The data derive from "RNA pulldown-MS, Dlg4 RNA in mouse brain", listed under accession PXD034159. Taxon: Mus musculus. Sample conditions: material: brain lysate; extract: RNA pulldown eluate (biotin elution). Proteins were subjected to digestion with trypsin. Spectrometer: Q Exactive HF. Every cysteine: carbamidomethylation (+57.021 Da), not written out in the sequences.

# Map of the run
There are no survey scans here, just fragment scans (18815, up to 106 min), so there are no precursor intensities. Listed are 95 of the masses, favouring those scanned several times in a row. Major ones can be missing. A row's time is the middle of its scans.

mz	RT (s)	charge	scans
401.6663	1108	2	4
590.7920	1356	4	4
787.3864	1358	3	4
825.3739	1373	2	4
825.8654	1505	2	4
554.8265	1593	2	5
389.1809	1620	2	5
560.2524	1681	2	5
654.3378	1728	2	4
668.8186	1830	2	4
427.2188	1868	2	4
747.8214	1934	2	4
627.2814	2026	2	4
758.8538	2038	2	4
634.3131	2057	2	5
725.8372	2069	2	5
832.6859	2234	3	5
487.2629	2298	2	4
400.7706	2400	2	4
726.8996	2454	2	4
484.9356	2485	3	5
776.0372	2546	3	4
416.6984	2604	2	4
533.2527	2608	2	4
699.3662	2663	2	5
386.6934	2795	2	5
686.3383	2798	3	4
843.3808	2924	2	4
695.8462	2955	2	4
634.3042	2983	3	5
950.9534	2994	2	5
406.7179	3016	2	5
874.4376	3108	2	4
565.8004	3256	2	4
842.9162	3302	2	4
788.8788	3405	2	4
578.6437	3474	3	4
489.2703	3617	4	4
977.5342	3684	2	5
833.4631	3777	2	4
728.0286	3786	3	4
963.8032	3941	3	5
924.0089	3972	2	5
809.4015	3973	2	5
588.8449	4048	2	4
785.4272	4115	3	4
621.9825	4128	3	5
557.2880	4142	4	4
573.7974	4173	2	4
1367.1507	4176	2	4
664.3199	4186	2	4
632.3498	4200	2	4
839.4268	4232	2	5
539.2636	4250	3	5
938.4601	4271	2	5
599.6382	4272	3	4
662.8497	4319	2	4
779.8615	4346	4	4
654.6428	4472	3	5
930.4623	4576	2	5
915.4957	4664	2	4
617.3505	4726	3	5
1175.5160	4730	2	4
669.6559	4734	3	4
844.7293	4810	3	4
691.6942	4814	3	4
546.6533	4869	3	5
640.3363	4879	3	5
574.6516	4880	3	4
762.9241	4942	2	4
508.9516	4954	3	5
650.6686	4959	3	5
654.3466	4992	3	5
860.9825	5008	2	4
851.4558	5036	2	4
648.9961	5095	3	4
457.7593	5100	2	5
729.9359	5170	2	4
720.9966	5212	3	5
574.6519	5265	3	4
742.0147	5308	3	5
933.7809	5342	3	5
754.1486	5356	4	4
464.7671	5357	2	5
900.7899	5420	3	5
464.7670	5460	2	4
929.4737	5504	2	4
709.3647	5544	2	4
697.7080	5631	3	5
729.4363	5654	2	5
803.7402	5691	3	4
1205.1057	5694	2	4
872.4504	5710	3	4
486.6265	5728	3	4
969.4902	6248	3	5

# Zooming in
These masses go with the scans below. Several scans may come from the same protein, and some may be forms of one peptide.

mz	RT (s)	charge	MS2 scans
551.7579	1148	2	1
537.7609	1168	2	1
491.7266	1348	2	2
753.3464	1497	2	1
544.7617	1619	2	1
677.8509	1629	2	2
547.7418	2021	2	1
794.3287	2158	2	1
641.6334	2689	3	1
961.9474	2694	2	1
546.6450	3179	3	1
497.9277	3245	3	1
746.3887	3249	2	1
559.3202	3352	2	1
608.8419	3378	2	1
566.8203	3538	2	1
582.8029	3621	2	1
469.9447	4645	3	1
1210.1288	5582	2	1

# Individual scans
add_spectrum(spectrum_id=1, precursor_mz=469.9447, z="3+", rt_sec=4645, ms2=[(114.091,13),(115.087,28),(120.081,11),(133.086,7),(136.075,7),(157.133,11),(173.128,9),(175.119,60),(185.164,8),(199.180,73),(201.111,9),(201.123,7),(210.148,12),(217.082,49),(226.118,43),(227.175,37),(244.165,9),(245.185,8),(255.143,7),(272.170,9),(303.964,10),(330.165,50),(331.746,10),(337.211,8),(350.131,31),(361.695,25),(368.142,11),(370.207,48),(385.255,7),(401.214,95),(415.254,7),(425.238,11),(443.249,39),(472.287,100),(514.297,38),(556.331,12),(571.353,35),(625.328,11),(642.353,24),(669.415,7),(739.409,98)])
Proposed peptide: LISELLPQIPER
Probability: 99%
Competing matches: none found
Source protein: Sorbin and SH3 domain-containing protein 2 (Sorbs2, Q3UTJ2)
What each peak is: 173.13 [internal IS-CO]; 175.12 [y1]; 199.18 [a2]; 201.11 [y3²⁺]; 201.12 [internal IS]; 217.08 [internal SE]; 226.12 [internal PQ]; 227.18 [b2]; 330.17 [internal ISE]; 361.70 [y6-NH3²⁺]; 370.21 [y6²⁺]; 401.21 [y3]; 415.25 [a4]; 425.24 [b4-H2O]; 443.25 [b4]; 514.30 [y4]; 556.33 [b5]; 625.33 [y5-NH3]; 642.35 [y5]; 669.42 [b6]; 739.41 [y6]

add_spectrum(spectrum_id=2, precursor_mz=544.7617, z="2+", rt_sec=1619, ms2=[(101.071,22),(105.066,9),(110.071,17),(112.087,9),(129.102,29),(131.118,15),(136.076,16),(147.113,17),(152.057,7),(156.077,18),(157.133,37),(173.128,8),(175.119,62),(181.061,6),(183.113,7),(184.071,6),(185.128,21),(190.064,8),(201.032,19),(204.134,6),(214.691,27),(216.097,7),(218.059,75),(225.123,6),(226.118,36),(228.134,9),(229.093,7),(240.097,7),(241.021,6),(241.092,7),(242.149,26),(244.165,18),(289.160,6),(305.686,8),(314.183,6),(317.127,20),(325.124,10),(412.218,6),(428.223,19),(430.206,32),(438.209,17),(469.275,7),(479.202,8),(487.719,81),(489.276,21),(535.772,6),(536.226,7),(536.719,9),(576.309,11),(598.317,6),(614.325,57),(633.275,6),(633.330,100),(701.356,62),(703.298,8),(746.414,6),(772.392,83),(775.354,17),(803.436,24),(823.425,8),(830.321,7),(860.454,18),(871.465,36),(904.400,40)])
Proposed peptide: GCVASPVEGGR
Probability: 99%
Competing matches: none found
Source protein: Synaptopodin-2 (Synpo2, Q91YE8)
What each peak is: 112.09 [imm R-NH3]; 175.12 [y1]; 190.06 [a2]; 218.06 [b2]; 289.16 [y3]; 317.13 [b3]; 614.33 [y6]; 701.36 [y7]; 772.39 [y8]; 871.47 [y9]

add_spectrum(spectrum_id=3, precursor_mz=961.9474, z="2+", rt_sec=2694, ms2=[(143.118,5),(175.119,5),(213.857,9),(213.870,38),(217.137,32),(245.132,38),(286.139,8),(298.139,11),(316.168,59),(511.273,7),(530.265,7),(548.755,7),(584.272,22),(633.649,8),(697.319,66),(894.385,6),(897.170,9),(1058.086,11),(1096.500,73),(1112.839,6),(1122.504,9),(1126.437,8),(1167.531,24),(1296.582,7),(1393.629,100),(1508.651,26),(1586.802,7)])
Proposed peptide: MLAVDPEAPTEEEHAQR
Probability: 99%
Competing matches: none found
Source protein: Inositol-trisphosphate 3-kinase A (Itpka, Q8R071)
What each peak is: 175.12 [y1]; 217.14 [a2]; 245.13 [b2]; 286.14 [internal AVD]; 298.14 [internal PEA]; 316.17 [b3]; 511.27 [y4]; 530.27 [b5]; 548.76 [y9²⁺]; 584.27 [y10²⁺]; 697.32 [y12²⁺]; 1096.50 [y9]; 1167.53 [y10]; 1296.58 [y11]; 1393.63 [y12]; 1508.65 [y13]

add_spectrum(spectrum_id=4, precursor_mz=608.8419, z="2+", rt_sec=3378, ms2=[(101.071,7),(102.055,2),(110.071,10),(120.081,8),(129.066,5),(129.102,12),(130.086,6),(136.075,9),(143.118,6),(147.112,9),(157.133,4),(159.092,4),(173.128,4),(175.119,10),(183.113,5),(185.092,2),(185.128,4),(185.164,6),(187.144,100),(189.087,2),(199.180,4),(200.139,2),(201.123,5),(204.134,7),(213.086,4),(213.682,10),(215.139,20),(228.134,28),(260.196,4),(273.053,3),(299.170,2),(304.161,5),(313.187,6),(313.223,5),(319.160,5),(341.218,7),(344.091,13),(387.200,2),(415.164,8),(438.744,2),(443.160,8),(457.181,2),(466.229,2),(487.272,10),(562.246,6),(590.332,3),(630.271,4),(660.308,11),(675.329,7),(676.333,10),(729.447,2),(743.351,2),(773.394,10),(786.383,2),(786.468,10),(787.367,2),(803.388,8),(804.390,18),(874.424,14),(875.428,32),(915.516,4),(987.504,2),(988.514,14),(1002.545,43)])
Proposed peptide: TISEGENLLLK
Probability: 99%
Competing matches: none found
Source protein: Dystonin (Dst, Q91ZU6)
What each peak is: 102.06 [imm E]; 129.10 [y1-H2O]; 130.09 [y1-NH3]; 147.11 [y1]; 187.14 [a2]; 215.14 [b2]; 260.20 [y2]; 729.45 [y6]; 786.47 [y7]; 915.52 [y8]; 1002.55 [y9]
Probably mixed in: AGVLAQLEEER (2+, m/z 607.82): 129.07 [b2]; 175.12 [y1]; 228.13 [b3]; 304.16 [y2]; 341.22 [b4]; 562.25 [y4]; 675.33 [y5]; 803.39 [y6]; 874.42 [y7]; 987.50 [y8]

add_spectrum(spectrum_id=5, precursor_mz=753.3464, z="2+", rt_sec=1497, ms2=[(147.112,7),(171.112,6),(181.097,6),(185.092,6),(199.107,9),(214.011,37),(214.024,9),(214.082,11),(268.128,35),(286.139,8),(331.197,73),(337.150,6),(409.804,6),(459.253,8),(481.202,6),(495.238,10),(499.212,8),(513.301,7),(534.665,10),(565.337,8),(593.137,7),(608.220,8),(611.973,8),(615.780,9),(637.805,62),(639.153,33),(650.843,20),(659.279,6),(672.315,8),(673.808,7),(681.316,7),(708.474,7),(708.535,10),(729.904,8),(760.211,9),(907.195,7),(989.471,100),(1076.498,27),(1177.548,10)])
Proposed peptide: GSSPTSPCSSVQPSK
Probability: 99%
Competing matches: none found
Source protein: Double-stranded RNA-binding protein Staufen homolog 2 (Stau2, Q8CJ67)
What each peak is: 147.11 [y1]; 171.11 [internal PT-CO]; 181.10 [internal PT-H2O]; 185.09 [internal SP]; 199.11 [internal PT]; 214.08 [b3-H2O]; 268.13 [internal SPT-H2O]; 286.14 [internal SPT]; 331.20 [y3]; 459.25 [y4]; 495.24 [y9²⁺]; 499.21 [b6-H2O]; 637.81 [y12²⁺]; 659.28 [internal PCSSVQ]; 672.32 [y13-H2O²⁺]; 681.32 [y13²⁺]; 989.47 [y9]; 1076.50 [y10]; 1177.55 [y11]

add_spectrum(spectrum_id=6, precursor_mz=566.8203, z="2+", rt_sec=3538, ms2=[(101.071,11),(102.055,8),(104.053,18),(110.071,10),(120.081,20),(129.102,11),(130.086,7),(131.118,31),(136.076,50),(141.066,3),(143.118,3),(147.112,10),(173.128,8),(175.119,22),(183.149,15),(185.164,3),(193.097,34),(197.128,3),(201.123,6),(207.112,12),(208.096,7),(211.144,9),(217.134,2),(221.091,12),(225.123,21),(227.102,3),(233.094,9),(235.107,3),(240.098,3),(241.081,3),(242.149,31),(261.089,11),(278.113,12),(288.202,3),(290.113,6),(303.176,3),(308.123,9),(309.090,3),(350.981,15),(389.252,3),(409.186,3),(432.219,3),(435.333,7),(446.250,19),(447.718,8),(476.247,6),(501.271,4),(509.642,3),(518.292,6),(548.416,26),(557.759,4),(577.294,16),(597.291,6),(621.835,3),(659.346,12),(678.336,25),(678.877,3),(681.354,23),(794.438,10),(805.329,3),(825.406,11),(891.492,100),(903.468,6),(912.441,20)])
Proposed peptide: LQPLYETLR
Probability: 99%
Competing matches: none found
Source protein: Dystonin (Dst, Q91ZU6)
What each peak is: 101.07 [imm Q]; 102.06 [imm E]; 136.08 [imm Y]; 175.12 [y1]; 225.12 [b2-NH3]; 242.15 [b2]; 288.20 [y2]; 389.25 [y3]; 446.25 [y7²⁺]; 501.27 [y4-NH3]; 518.29 [y4]; 681.35 [y5]; 794.44 [y6]; 891.49 [y7]

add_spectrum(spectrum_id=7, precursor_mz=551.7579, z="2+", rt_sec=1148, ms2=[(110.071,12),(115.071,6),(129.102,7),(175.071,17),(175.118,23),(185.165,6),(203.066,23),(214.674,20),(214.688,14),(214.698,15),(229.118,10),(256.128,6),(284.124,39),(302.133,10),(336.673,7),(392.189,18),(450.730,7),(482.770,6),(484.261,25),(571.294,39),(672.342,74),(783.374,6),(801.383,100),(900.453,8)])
Proposed peptide: DSVETSATHR
Probability: 99%
Competing matches: none found
Source protein: Dystonin (Dst, Q91ZU6)
What each peak is: 110.07 [imm H]; 175.07 [a2]; 175.12 [y1]; 203.07 [b2]; 229.12 [internal VE]; 284.12 [b3-H2O]; 302.13 [b3]; 336.67 [y6²⁺]; 392.19 [y7-H2O²⁺]; 450.73 [y8²⁺]; 484.26 [y4]; 571.29 [y5]; 672.34 [y6]; 783.37 [y7-H2O]; 801.38 [y7]; 900.45 [y8]

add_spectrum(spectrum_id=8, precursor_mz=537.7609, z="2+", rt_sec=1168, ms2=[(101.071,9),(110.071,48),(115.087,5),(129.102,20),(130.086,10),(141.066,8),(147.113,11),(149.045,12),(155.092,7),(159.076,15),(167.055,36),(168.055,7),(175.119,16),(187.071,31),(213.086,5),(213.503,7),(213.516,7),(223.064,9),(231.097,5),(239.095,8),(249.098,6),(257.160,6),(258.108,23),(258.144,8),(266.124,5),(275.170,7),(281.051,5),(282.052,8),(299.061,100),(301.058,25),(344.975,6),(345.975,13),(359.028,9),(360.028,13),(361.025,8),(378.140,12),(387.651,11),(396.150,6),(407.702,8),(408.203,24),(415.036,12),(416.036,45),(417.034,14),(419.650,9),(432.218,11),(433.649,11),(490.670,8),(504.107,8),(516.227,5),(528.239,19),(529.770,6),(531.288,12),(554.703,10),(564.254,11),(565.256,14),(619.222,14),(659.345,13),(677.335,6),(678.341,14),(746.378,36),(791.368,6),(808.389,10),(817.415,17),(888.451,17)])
Proposed peptide: GEAASQVQER
Probability: 99%
Competing matches: none found
Source protein: Dystonin (Dst, Q91ZU6)
What each peak is: 101.07 [imm Q]; 159.08 [a2]; 175.12 [y1]; 187.07 [b2]; 258.11 [b3]; 432.22 [y3]; 531.29 [y4]; 659.35 [y5]; 746.38 [y6]; 817.42 [y7]; 888.45 [y8]

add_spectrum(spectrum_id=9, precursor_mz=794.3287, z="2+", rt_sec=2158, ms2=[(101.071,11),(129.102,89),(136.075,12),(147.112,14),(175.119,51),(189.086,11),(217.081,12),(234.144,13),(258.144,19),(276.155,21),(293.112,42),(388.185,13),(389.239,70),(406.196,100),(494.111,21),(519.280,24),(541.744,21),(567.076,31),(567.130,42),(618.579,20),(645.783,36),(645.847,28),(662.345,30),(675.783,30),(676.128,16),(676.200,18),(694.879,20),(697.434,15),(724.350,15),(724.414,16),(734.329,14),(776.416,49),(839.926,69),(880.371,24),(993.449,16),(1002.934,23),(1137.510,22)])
Proposed peptide: SESM(ox)GSLLCEEDSK
Probability: 90%
Competing matches: none found
Source protein: Sorbin and SH3 domain-containing protein 2 (Sorbs2, Q3UTJ2)
What each peak is: 129.10 [y1-H2O]; 147.11 [y1]; 189.09 [a2]; 217.08 [b2]; 234.14 [y2]; 880.37 [y7]; 993.45 [y8]; 1137.51 [y10]

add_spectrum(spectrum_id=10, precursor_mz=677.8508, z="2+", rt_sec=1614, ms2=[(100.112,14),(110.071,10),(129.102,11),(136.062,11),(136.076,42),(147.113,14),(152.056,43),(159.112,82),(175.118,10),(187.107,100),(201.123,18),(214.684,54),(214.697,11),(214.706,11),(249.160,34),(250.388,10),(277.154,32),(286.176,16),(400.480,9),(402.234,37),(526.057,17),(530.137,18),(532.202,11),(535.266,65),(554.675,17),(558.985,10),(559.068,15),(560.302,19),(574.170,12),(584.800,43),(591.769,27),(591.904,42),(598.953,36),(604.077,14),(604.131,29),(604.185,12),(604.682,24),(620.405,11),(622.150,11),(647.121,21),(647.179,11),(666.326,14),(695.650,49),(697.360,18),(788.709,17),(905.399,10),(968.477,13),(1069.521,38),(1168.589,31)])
Proposed peptide: SVVTGDVHGTPGTK
Probability: 99%
Competing matches: none found
Source protein: E3 ubiquitin-protein ligase HERC2 (Herc2, Q4U2R1)
What each peak is: 110.07 [imm H]; 129.10 [y1-H2O]; 147.11 [y1]; 159.11 [a2]; 187.11 [b2]; 286.18 [b3]; 402.23 [y4]; 535.27 [y11²⁺]; 560.30 [y6]; 584.80 [y12²⁺]; 697.36 [y7]; 968.48 [y10]; 1069.52 [y11]; 1168.59 [y12]

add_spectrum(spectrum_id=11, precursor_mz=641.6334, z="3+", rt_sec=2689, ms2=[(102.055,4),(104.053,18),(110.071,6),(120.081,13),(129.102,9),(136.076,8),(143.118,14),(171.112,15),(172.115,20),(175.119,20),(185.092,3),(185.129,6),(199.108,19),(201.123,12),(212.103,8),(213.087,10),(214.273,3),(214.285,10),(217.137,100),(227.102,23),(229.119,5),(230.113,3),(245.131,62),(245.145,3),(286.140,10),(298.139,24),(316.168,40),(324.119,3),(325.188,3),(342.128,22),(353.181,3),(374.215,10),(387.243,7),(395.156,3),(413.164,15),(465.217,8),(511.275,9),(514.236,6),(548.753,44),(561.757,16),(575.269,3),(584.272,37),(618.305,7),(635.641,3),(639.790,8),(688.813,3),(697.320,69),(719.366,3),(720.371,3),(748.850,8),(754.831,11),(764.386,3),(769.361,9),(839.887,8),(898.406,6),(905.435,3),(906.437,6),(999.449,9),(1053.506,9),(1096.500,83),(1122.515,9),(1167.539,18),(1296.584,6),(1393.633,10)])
Same neutral mass as scan 3, in a different charge state and at about the same time. Recurring here: scan 3's y4, y9, y9²⁺, y10, y10²⁺, y11, y12 and y12²⁺.
Proposed peptide: MLAVDPEAPTEEEHAQR
Probability: 99%
Competing matches: none found
Source protein: Inositol-trisphosphate 3-kinase A (Itpka, Q8R071)
What each peak is: 102.06 [imm E]; 104.05 [imm M]; 110.07 [imm H]; 143.12 [internal AV-CO]; 171.11 [internal AV]; 175.12 [y1]; 185.09 [internal DP-CO]; 185.13 [internal LA]; 199.11 [internal PT]; 213.09 [internal DP]; 217.14 [a2]; 227.10 [internal PE]; 245.13 [b2]; 286.14 [internal AVD]; 298.14 [internal PEA]; 316.17 [b3]; 324.12 [internal DPE-H2O]; 342.13 [internal DPE]; 374.22 [y3]; 413.16 [internal DPEA]; 511.28 [y4]; 548.75 [y9²⁺]; 575.27 [y10-H2O²⁺]; 584.27 [y10²⁺]; 639.79 [y11-H2O²⁺]; 688.81 [y12-NH3²⁺]; 697.32 [y12²⁺]; 754.83 [y13²⁺]; 769.36 [y6]; 839.89 [y15²⁺]; 898.41 [y7]; 906.44 [b9-H2O]; 999.45 [y8]; 1096.50 [y9]; 1167.54 [y10]; 1296.58 [y11]; 1393.63 [y12]

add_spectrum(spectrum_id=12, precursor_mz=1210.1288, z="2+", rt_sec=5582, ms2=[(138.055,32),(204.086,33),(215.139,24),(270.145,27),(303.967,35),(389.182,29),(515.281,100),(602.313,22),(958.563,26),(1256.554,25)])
Proposed peptide: LTQATSETKSLNRSLQQTQER
Probability: 60%
Competing matches: none found
Source protein: Polyamine-modulated factor 1-binding protein 1 (Pmfbp1, Q9WVQ0), if the peptide is right
What each peak is: 215.14 [b2]; 515.28 [b5]; 602.31 [b6]

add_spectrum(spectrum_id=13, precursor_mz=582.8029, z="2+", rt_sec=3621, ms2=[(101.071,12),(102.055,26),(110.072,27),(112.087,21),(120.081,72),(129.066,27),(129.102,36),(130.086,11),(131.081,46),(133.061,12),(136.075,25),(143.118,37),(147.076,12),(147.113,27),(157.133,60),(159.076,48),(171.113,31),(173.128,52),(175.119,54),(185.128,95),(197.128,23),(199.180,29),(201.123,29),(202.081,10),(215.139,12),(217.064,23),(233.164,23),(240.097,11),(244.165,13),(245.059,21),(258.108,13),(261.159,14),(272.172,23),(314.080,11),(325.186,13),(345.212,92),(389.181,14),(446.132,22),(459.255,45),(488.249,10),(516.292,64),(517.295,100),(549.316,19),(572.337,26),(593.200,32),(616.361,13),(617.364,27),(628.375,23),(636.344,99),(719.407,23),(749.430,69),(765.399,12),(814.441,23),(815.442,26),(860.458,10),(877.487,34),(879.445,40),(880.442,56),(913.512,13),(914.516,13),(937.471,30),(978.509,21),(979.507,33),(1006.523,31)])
Proposed peptide: SAEQLSNFLR
Probability: 99%
Competing matches: none found
Source protein: Protein furry homolog (Fry, E9Q8I9)
What each peak is: 101.07 [imm Q]; 102.06 [imm E]; 112.09 [imm R-NH3]; 120.08 [imm F]; 131.08 [a2]; 159.08 [b2]; 175.12 [y1]; 549.32 [y4]; 636.34 [y5]; 749.43 [y6]; 860.46 [y7-NH3]; 877.49 [y7]; 1006.52 [y8]

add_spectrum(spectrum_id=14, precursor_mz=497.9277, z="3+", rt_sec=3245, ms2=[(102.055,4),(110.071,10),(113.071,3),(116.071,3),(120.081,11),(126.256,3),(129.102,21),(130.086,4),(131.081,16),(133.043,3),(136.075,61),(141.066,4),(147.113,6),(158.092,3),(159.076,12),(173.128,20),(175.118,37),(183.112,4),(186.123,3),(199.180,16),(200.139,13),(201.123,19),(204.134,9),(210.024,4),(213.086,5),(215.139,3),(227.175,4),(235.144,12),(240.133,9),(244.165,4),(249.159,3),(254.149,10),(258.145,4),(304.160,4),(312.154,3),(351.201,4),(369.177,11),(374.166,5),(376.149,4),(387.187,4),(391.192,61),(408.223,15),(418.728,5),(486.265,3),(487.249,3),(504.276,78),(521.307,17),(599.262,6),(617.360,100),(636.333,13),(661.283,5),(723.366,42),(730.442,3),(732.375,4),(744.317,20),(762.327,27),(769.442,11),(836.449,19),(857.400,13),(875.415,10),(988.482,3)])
Proposed peptide: EKEPDYILLSER
Probability: 99%
Competing matches: none found
Source protein: Double-stranded RNA-binding protein Staufen homolog 2 (Stau2, Q8CJ67)
What each peak is: 102.06 [a1]; 136.08 [imm Y]; 158.09 [y1-NH3]; 173.13 [internal LS-CO]; 175.12 [y1]; 183.11 [internal LS-H2O]; 199.18 [internal IL-CO]; 201.12 [internal LS]; 213.09 [internal PD]; 227.18 [internal IL]; 240.13 [b2-H2O]; 258.15 [b2]; 304.16 [y2]; 369.18 [b3-H2O]; 374.17 [y3-NH3]; 376.15 [internal PDY]; 387.19 [b3]; 391.19 [y3]; 486.27 [y4-H2O]; 487.25 [y4-NH3]; 504.28 [y4]; 599.26 [b5]; 617.36 [y5]; 730.44 [y6]; 744.32 [b6-H2O]; 762.33 [b6]; 857.40 [b7-H2O]; 875.42 [b7]

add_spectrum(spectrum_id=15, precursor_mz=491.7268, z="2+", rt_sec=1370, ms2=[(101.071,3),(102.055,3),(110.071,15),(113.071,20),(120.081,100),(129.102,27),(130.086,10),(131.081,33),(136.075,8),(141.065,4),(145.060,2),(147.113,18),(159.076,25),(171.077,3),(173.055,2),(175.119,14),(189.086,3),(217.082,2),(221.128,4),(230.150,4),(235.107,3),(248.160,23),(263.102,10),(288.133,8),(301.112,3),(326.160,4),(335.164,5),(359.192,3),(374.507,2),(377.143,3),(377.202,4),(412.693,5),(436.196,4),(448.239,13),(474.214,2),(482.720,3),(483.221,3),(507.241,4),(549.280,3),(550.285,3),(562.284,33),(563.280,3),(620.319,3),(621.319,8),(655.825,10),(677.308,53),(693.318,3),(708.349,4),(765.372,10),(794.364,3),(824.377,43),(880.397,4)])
Proposed peptide: GTFDNAETK
Probability: 99%
Competing matches: none found
Source protein: Cytoplasmic dynein 1 heavy chain 1 (Dync1h1, Q9JHU4)
What each peak is: 102.06 [imm E]; 120.08 [imm F]; 129.10 [y1-H2O]; 130.09 [y1-NH3]; 131.08 [a2]; 141.07 [b2-H2O]; 147.11 [y1]; 159.08 [b2]; 230.15 [y2-H2O]; 235.11 [internal FD-CO]; 248.16 [y2]; 263.10 [internal FD]; 288.13 [b3-H2O]; 301.11 [internal DNA]; 359.19 [y3-H2O]; 377.14 [internal FDN]; 377.20 [y3]; 412.69 [y7²⁺]; 448.24 [y4]; 482.72 [prec-H2O²⁺]; 483.22 [prec-H2O²⁺ 13C]; 562.28 [y5]; 677.31 [y6]; 824.38 [y7]

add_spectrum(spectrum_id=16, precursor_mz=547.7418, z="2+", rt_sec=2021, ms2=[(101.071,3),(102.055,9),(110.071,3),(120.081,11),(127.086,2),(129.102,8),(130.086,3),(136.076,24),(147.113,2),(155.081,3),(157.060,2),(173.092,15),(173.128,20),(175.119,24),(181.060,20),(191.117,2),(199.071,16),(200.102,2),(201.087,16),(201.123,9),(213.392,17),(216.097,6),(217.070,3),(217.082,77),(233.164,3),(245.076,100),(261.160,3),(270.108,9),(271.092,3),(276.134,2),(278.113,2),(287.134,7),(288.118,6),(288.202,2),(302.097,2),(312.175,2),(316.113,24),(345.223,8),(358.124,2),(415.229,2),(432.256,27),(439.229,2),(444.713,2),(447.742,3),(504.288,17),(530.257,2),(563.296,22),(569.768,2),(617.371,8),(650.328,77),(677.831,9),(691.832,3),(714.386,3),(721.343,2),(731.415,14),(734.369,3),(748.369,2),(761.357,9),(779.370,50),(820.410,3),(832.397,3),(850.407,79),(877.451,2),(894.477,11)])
Proposed peptide: DEAESMSGLR
Probability: 99%
Competing matches: none found
Source protein: Myosin phosphatase Rho-interacting protein (Mprip, Q5SWZ5)
What each peak is: 102.06 [imm E]; 173.09 [internal EA-CO]; 175.12 [y1]; 201.09 [internal EA]; 217.08 [a2]; 245.08 [b2]; 288.12 [a3]; 288.20 [y2]; 316.11 [b3]; 345.22 [y3]; 415.23 [y4-NH3]; 432.26 [y4]; 563.30 [y5]; 650.33 [y6]; 761.36 [y7-H2O]; 779.37 [y7]; 832.40 [y8-H2O]; 850.41 [y8]

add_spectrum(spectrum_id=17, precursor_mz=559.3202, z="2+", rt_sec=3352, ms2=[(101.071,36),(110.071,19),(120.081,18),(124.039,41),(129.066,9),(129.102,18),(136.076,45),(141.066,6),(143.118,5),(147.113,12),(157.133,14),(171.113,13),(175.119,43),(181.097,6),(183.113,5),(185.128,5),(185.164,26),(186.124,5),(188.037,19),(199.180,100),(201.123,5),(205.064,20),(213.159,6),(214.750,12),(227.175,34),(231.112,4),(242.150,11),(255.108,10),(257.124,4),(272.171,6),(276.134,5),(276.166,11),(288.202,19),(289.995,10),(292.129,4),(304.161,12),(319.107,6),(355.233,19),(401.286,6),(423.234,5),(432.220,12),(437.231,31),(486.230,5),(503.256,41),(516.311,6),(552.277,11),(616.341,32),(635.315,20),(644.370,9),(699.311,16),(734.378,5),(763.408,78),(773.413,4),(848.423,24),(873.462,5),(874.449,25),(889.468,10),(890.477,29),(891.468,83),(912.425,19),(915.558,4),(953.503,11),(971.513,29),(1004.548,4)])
Proposed peptide: IIQFIAQER
Probability: 99%
Competing matches: none found
Source protein: Protein furry homolog (Fry, E9Q8I9)
What each peak is: 101.07 [imm Q]; 120.08 [imm F]; 157.13 [internal IA-CO]; 175.12 [y1]; 185.13 [internal IA]; 199.18 [a2]; 227.18 [b2]; 276.13 [internal QF]; 304.16 [y2]; 355.23 [b3]; 432.22 [y3]; 437.23 [y7-H2O²⁺]; 486.23 [y4-NH3]; 503.26 [y4]; 616.34 [y5]; 763.41 [y6]; 873.46 [y7-H2O]; 891.47 [y7]; 1004.55 [y8]
Probably mixed in: IGAGDYQPTEQDILR (3+, m/z 559.28): 171.11 [b2]; 242.15 [b3]; 288.20 [y2]; 401.29 [y3]; 516.31 [y4]; 644.37 [y5]; 773.41 [y6]; 971.51 [y8]

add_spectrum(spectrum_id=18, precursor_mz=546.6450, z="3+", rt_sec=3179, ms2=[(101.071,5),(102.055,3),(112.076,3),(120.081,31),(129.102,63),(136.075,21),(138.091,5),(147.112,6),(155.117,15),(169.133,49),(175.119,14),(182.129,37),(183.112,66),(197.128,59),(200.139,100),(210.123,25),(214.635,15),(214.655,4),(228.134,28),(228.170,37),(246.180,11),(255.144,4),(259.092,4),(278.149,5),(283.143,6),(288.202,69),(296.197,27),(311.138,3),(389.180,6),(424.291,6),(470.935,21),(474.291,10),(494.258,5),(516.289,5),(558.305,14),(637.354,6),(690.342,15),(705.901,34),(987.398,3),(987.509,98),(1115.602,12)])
Proposed peptide: QVPVVKPSLGTEDLR
Probability: 90%
Competing matches: none found
Source protein: Dystonin (Dst, Q91ZU6)
What each peak is: 101.07 [a1]; 102.06 [imm E]; 169.13 [internal VP-CO]; 175.12 [y1]; 197.13 [internal VP]; 200.14 [a2]; 210.12 [b2-H2O]; 228.13 [b2]; 228.17 [internal VK]; 288.20 [y2]; 296.20 [internal VPV]; 424.29 [internal PVVK]; 470.94 [y13³⁺]; 494.26 [y9²⁺]; 558.31 [y10²⁺]; 690.34 [y6]; 705.90 [y13²⁺]; 987.51 [y9]; 1115.60 [y10]

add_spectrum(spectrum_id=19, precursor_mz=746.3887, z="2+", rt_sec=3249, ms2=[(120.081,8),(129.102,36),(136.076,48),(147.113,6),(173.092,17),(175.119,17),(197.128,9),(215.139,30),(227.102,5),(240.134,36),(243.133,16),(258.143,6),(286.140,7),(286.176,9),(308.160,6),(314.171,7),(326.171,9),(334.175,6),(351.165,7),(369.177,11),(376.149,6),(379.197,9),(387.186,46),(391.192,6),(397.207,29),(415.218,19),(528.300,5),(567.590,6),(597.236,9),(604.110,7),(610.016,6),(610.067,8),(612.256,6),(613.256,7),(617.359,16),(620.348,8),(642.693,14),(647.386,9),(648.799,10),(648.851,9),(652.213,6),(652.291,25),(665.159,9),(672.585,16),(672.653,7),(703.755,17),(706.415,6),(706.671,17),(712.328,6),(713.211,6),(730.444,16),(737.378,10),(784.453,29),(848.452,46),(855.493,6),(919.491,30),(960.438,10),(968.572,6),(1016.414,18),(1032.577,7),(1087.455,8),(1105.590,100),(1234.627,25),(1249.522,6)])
Same neutral mass as scan 14, in a different charge state and at about the same time. Recurring here: that scan's b2, b3, y1, y3, y5 and y6.
Proposed peptide: EKEPDYILLSER
Probability: 99%
Competing matches: none found
Source protein: Double-stranded RNA-binding protein Staufen homolog 2 (Stau2, Q8CJ67)
What each peak is: 136.08 [imm Y]; 175.12 [y1]; 240.13 [b2-H2O]; 258.14 [b2]; 369.18 [b3-H2O]; 376.15 [internal PDY]; 387.19 [b3]; 391.19 [y3]; 617.36 [y5]; 730.44 [y6]; 737.38 [prec-H2O²⁺]; 1105.59 [y9]; 1234.63 [y10]

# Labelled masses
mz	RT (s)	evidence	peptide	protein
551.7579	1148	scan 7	DSVETSATHR	Dst
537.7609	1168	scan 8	GEAASQVQER	Dst
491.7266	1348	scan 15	GTFDNAETK	Dync1h1
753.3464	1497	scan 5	GSSPTSPCSSVQPSK	Stau2
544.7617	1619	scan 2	GCVASPVEGGR	Synpo2
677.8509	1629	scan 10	SVVTGDVHGTPGTK	Herc2
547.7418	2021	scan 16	DEAESMSGLR	Mprip
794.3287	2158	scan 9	SESM(ox)GSLLCEEDSK	Sorbs2
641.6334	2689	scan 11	MLAVDPEAPTEEEHAQR	Itpka
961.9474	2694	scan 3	MLAVDPEAPTEEEHAQR	Itpka
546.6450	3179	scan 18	QVPVVKPSLGTEDLR	Dst
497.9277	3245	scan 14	EKEPDYILLSER	Stau2
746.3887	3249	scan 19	EKEPDYILLSER	Stau2
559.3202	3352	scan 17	IIQFIAQER	Fry
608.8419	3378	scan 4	TISEGENLLLK	Dst
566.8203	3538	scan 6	LQPLYETLR	Dst
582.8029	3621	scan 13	SAEQLSNFLR	Fry
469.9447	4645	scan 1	LISELLPQIPER	Sorbs2
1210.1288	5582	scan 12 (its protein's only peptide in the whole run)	LTQATSETKSLNRSLQQTQER (uncertain)	Pmfbp1, if the peptide is right (rests on one peptide)

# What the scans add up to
- Scans 1 and 9: 2 peptides of Sorbin and SH3 domain-containing protein 2 (Sorbs2, Q3UTJ2). These scans cover residues 482-495 and 839-850 of its 1180 residues.
- Scans 4, 6, 7, 8 and 18: 5 peptides of Dystonin (Dst, Q91ZU6). These scans cover residues 3934-3943, 4325-4339, 4837-4847, 5574-5583 and 5920-5928 of its 7393 residues.
- Scans 5, 14 and 19: 2 peptides of Double-stranded RNA-binding protein Staufen homolog 2 (Stau2, Q8CJ67). These scans cover residues 321-332 and 484-498 of its 570 residues.
- Scans 13 and 17: 2 peptides of Protein furry homolog (Fry, E9Q8I9). These scans cover residues 458-466 and 1822-1831 of its 3020 residues.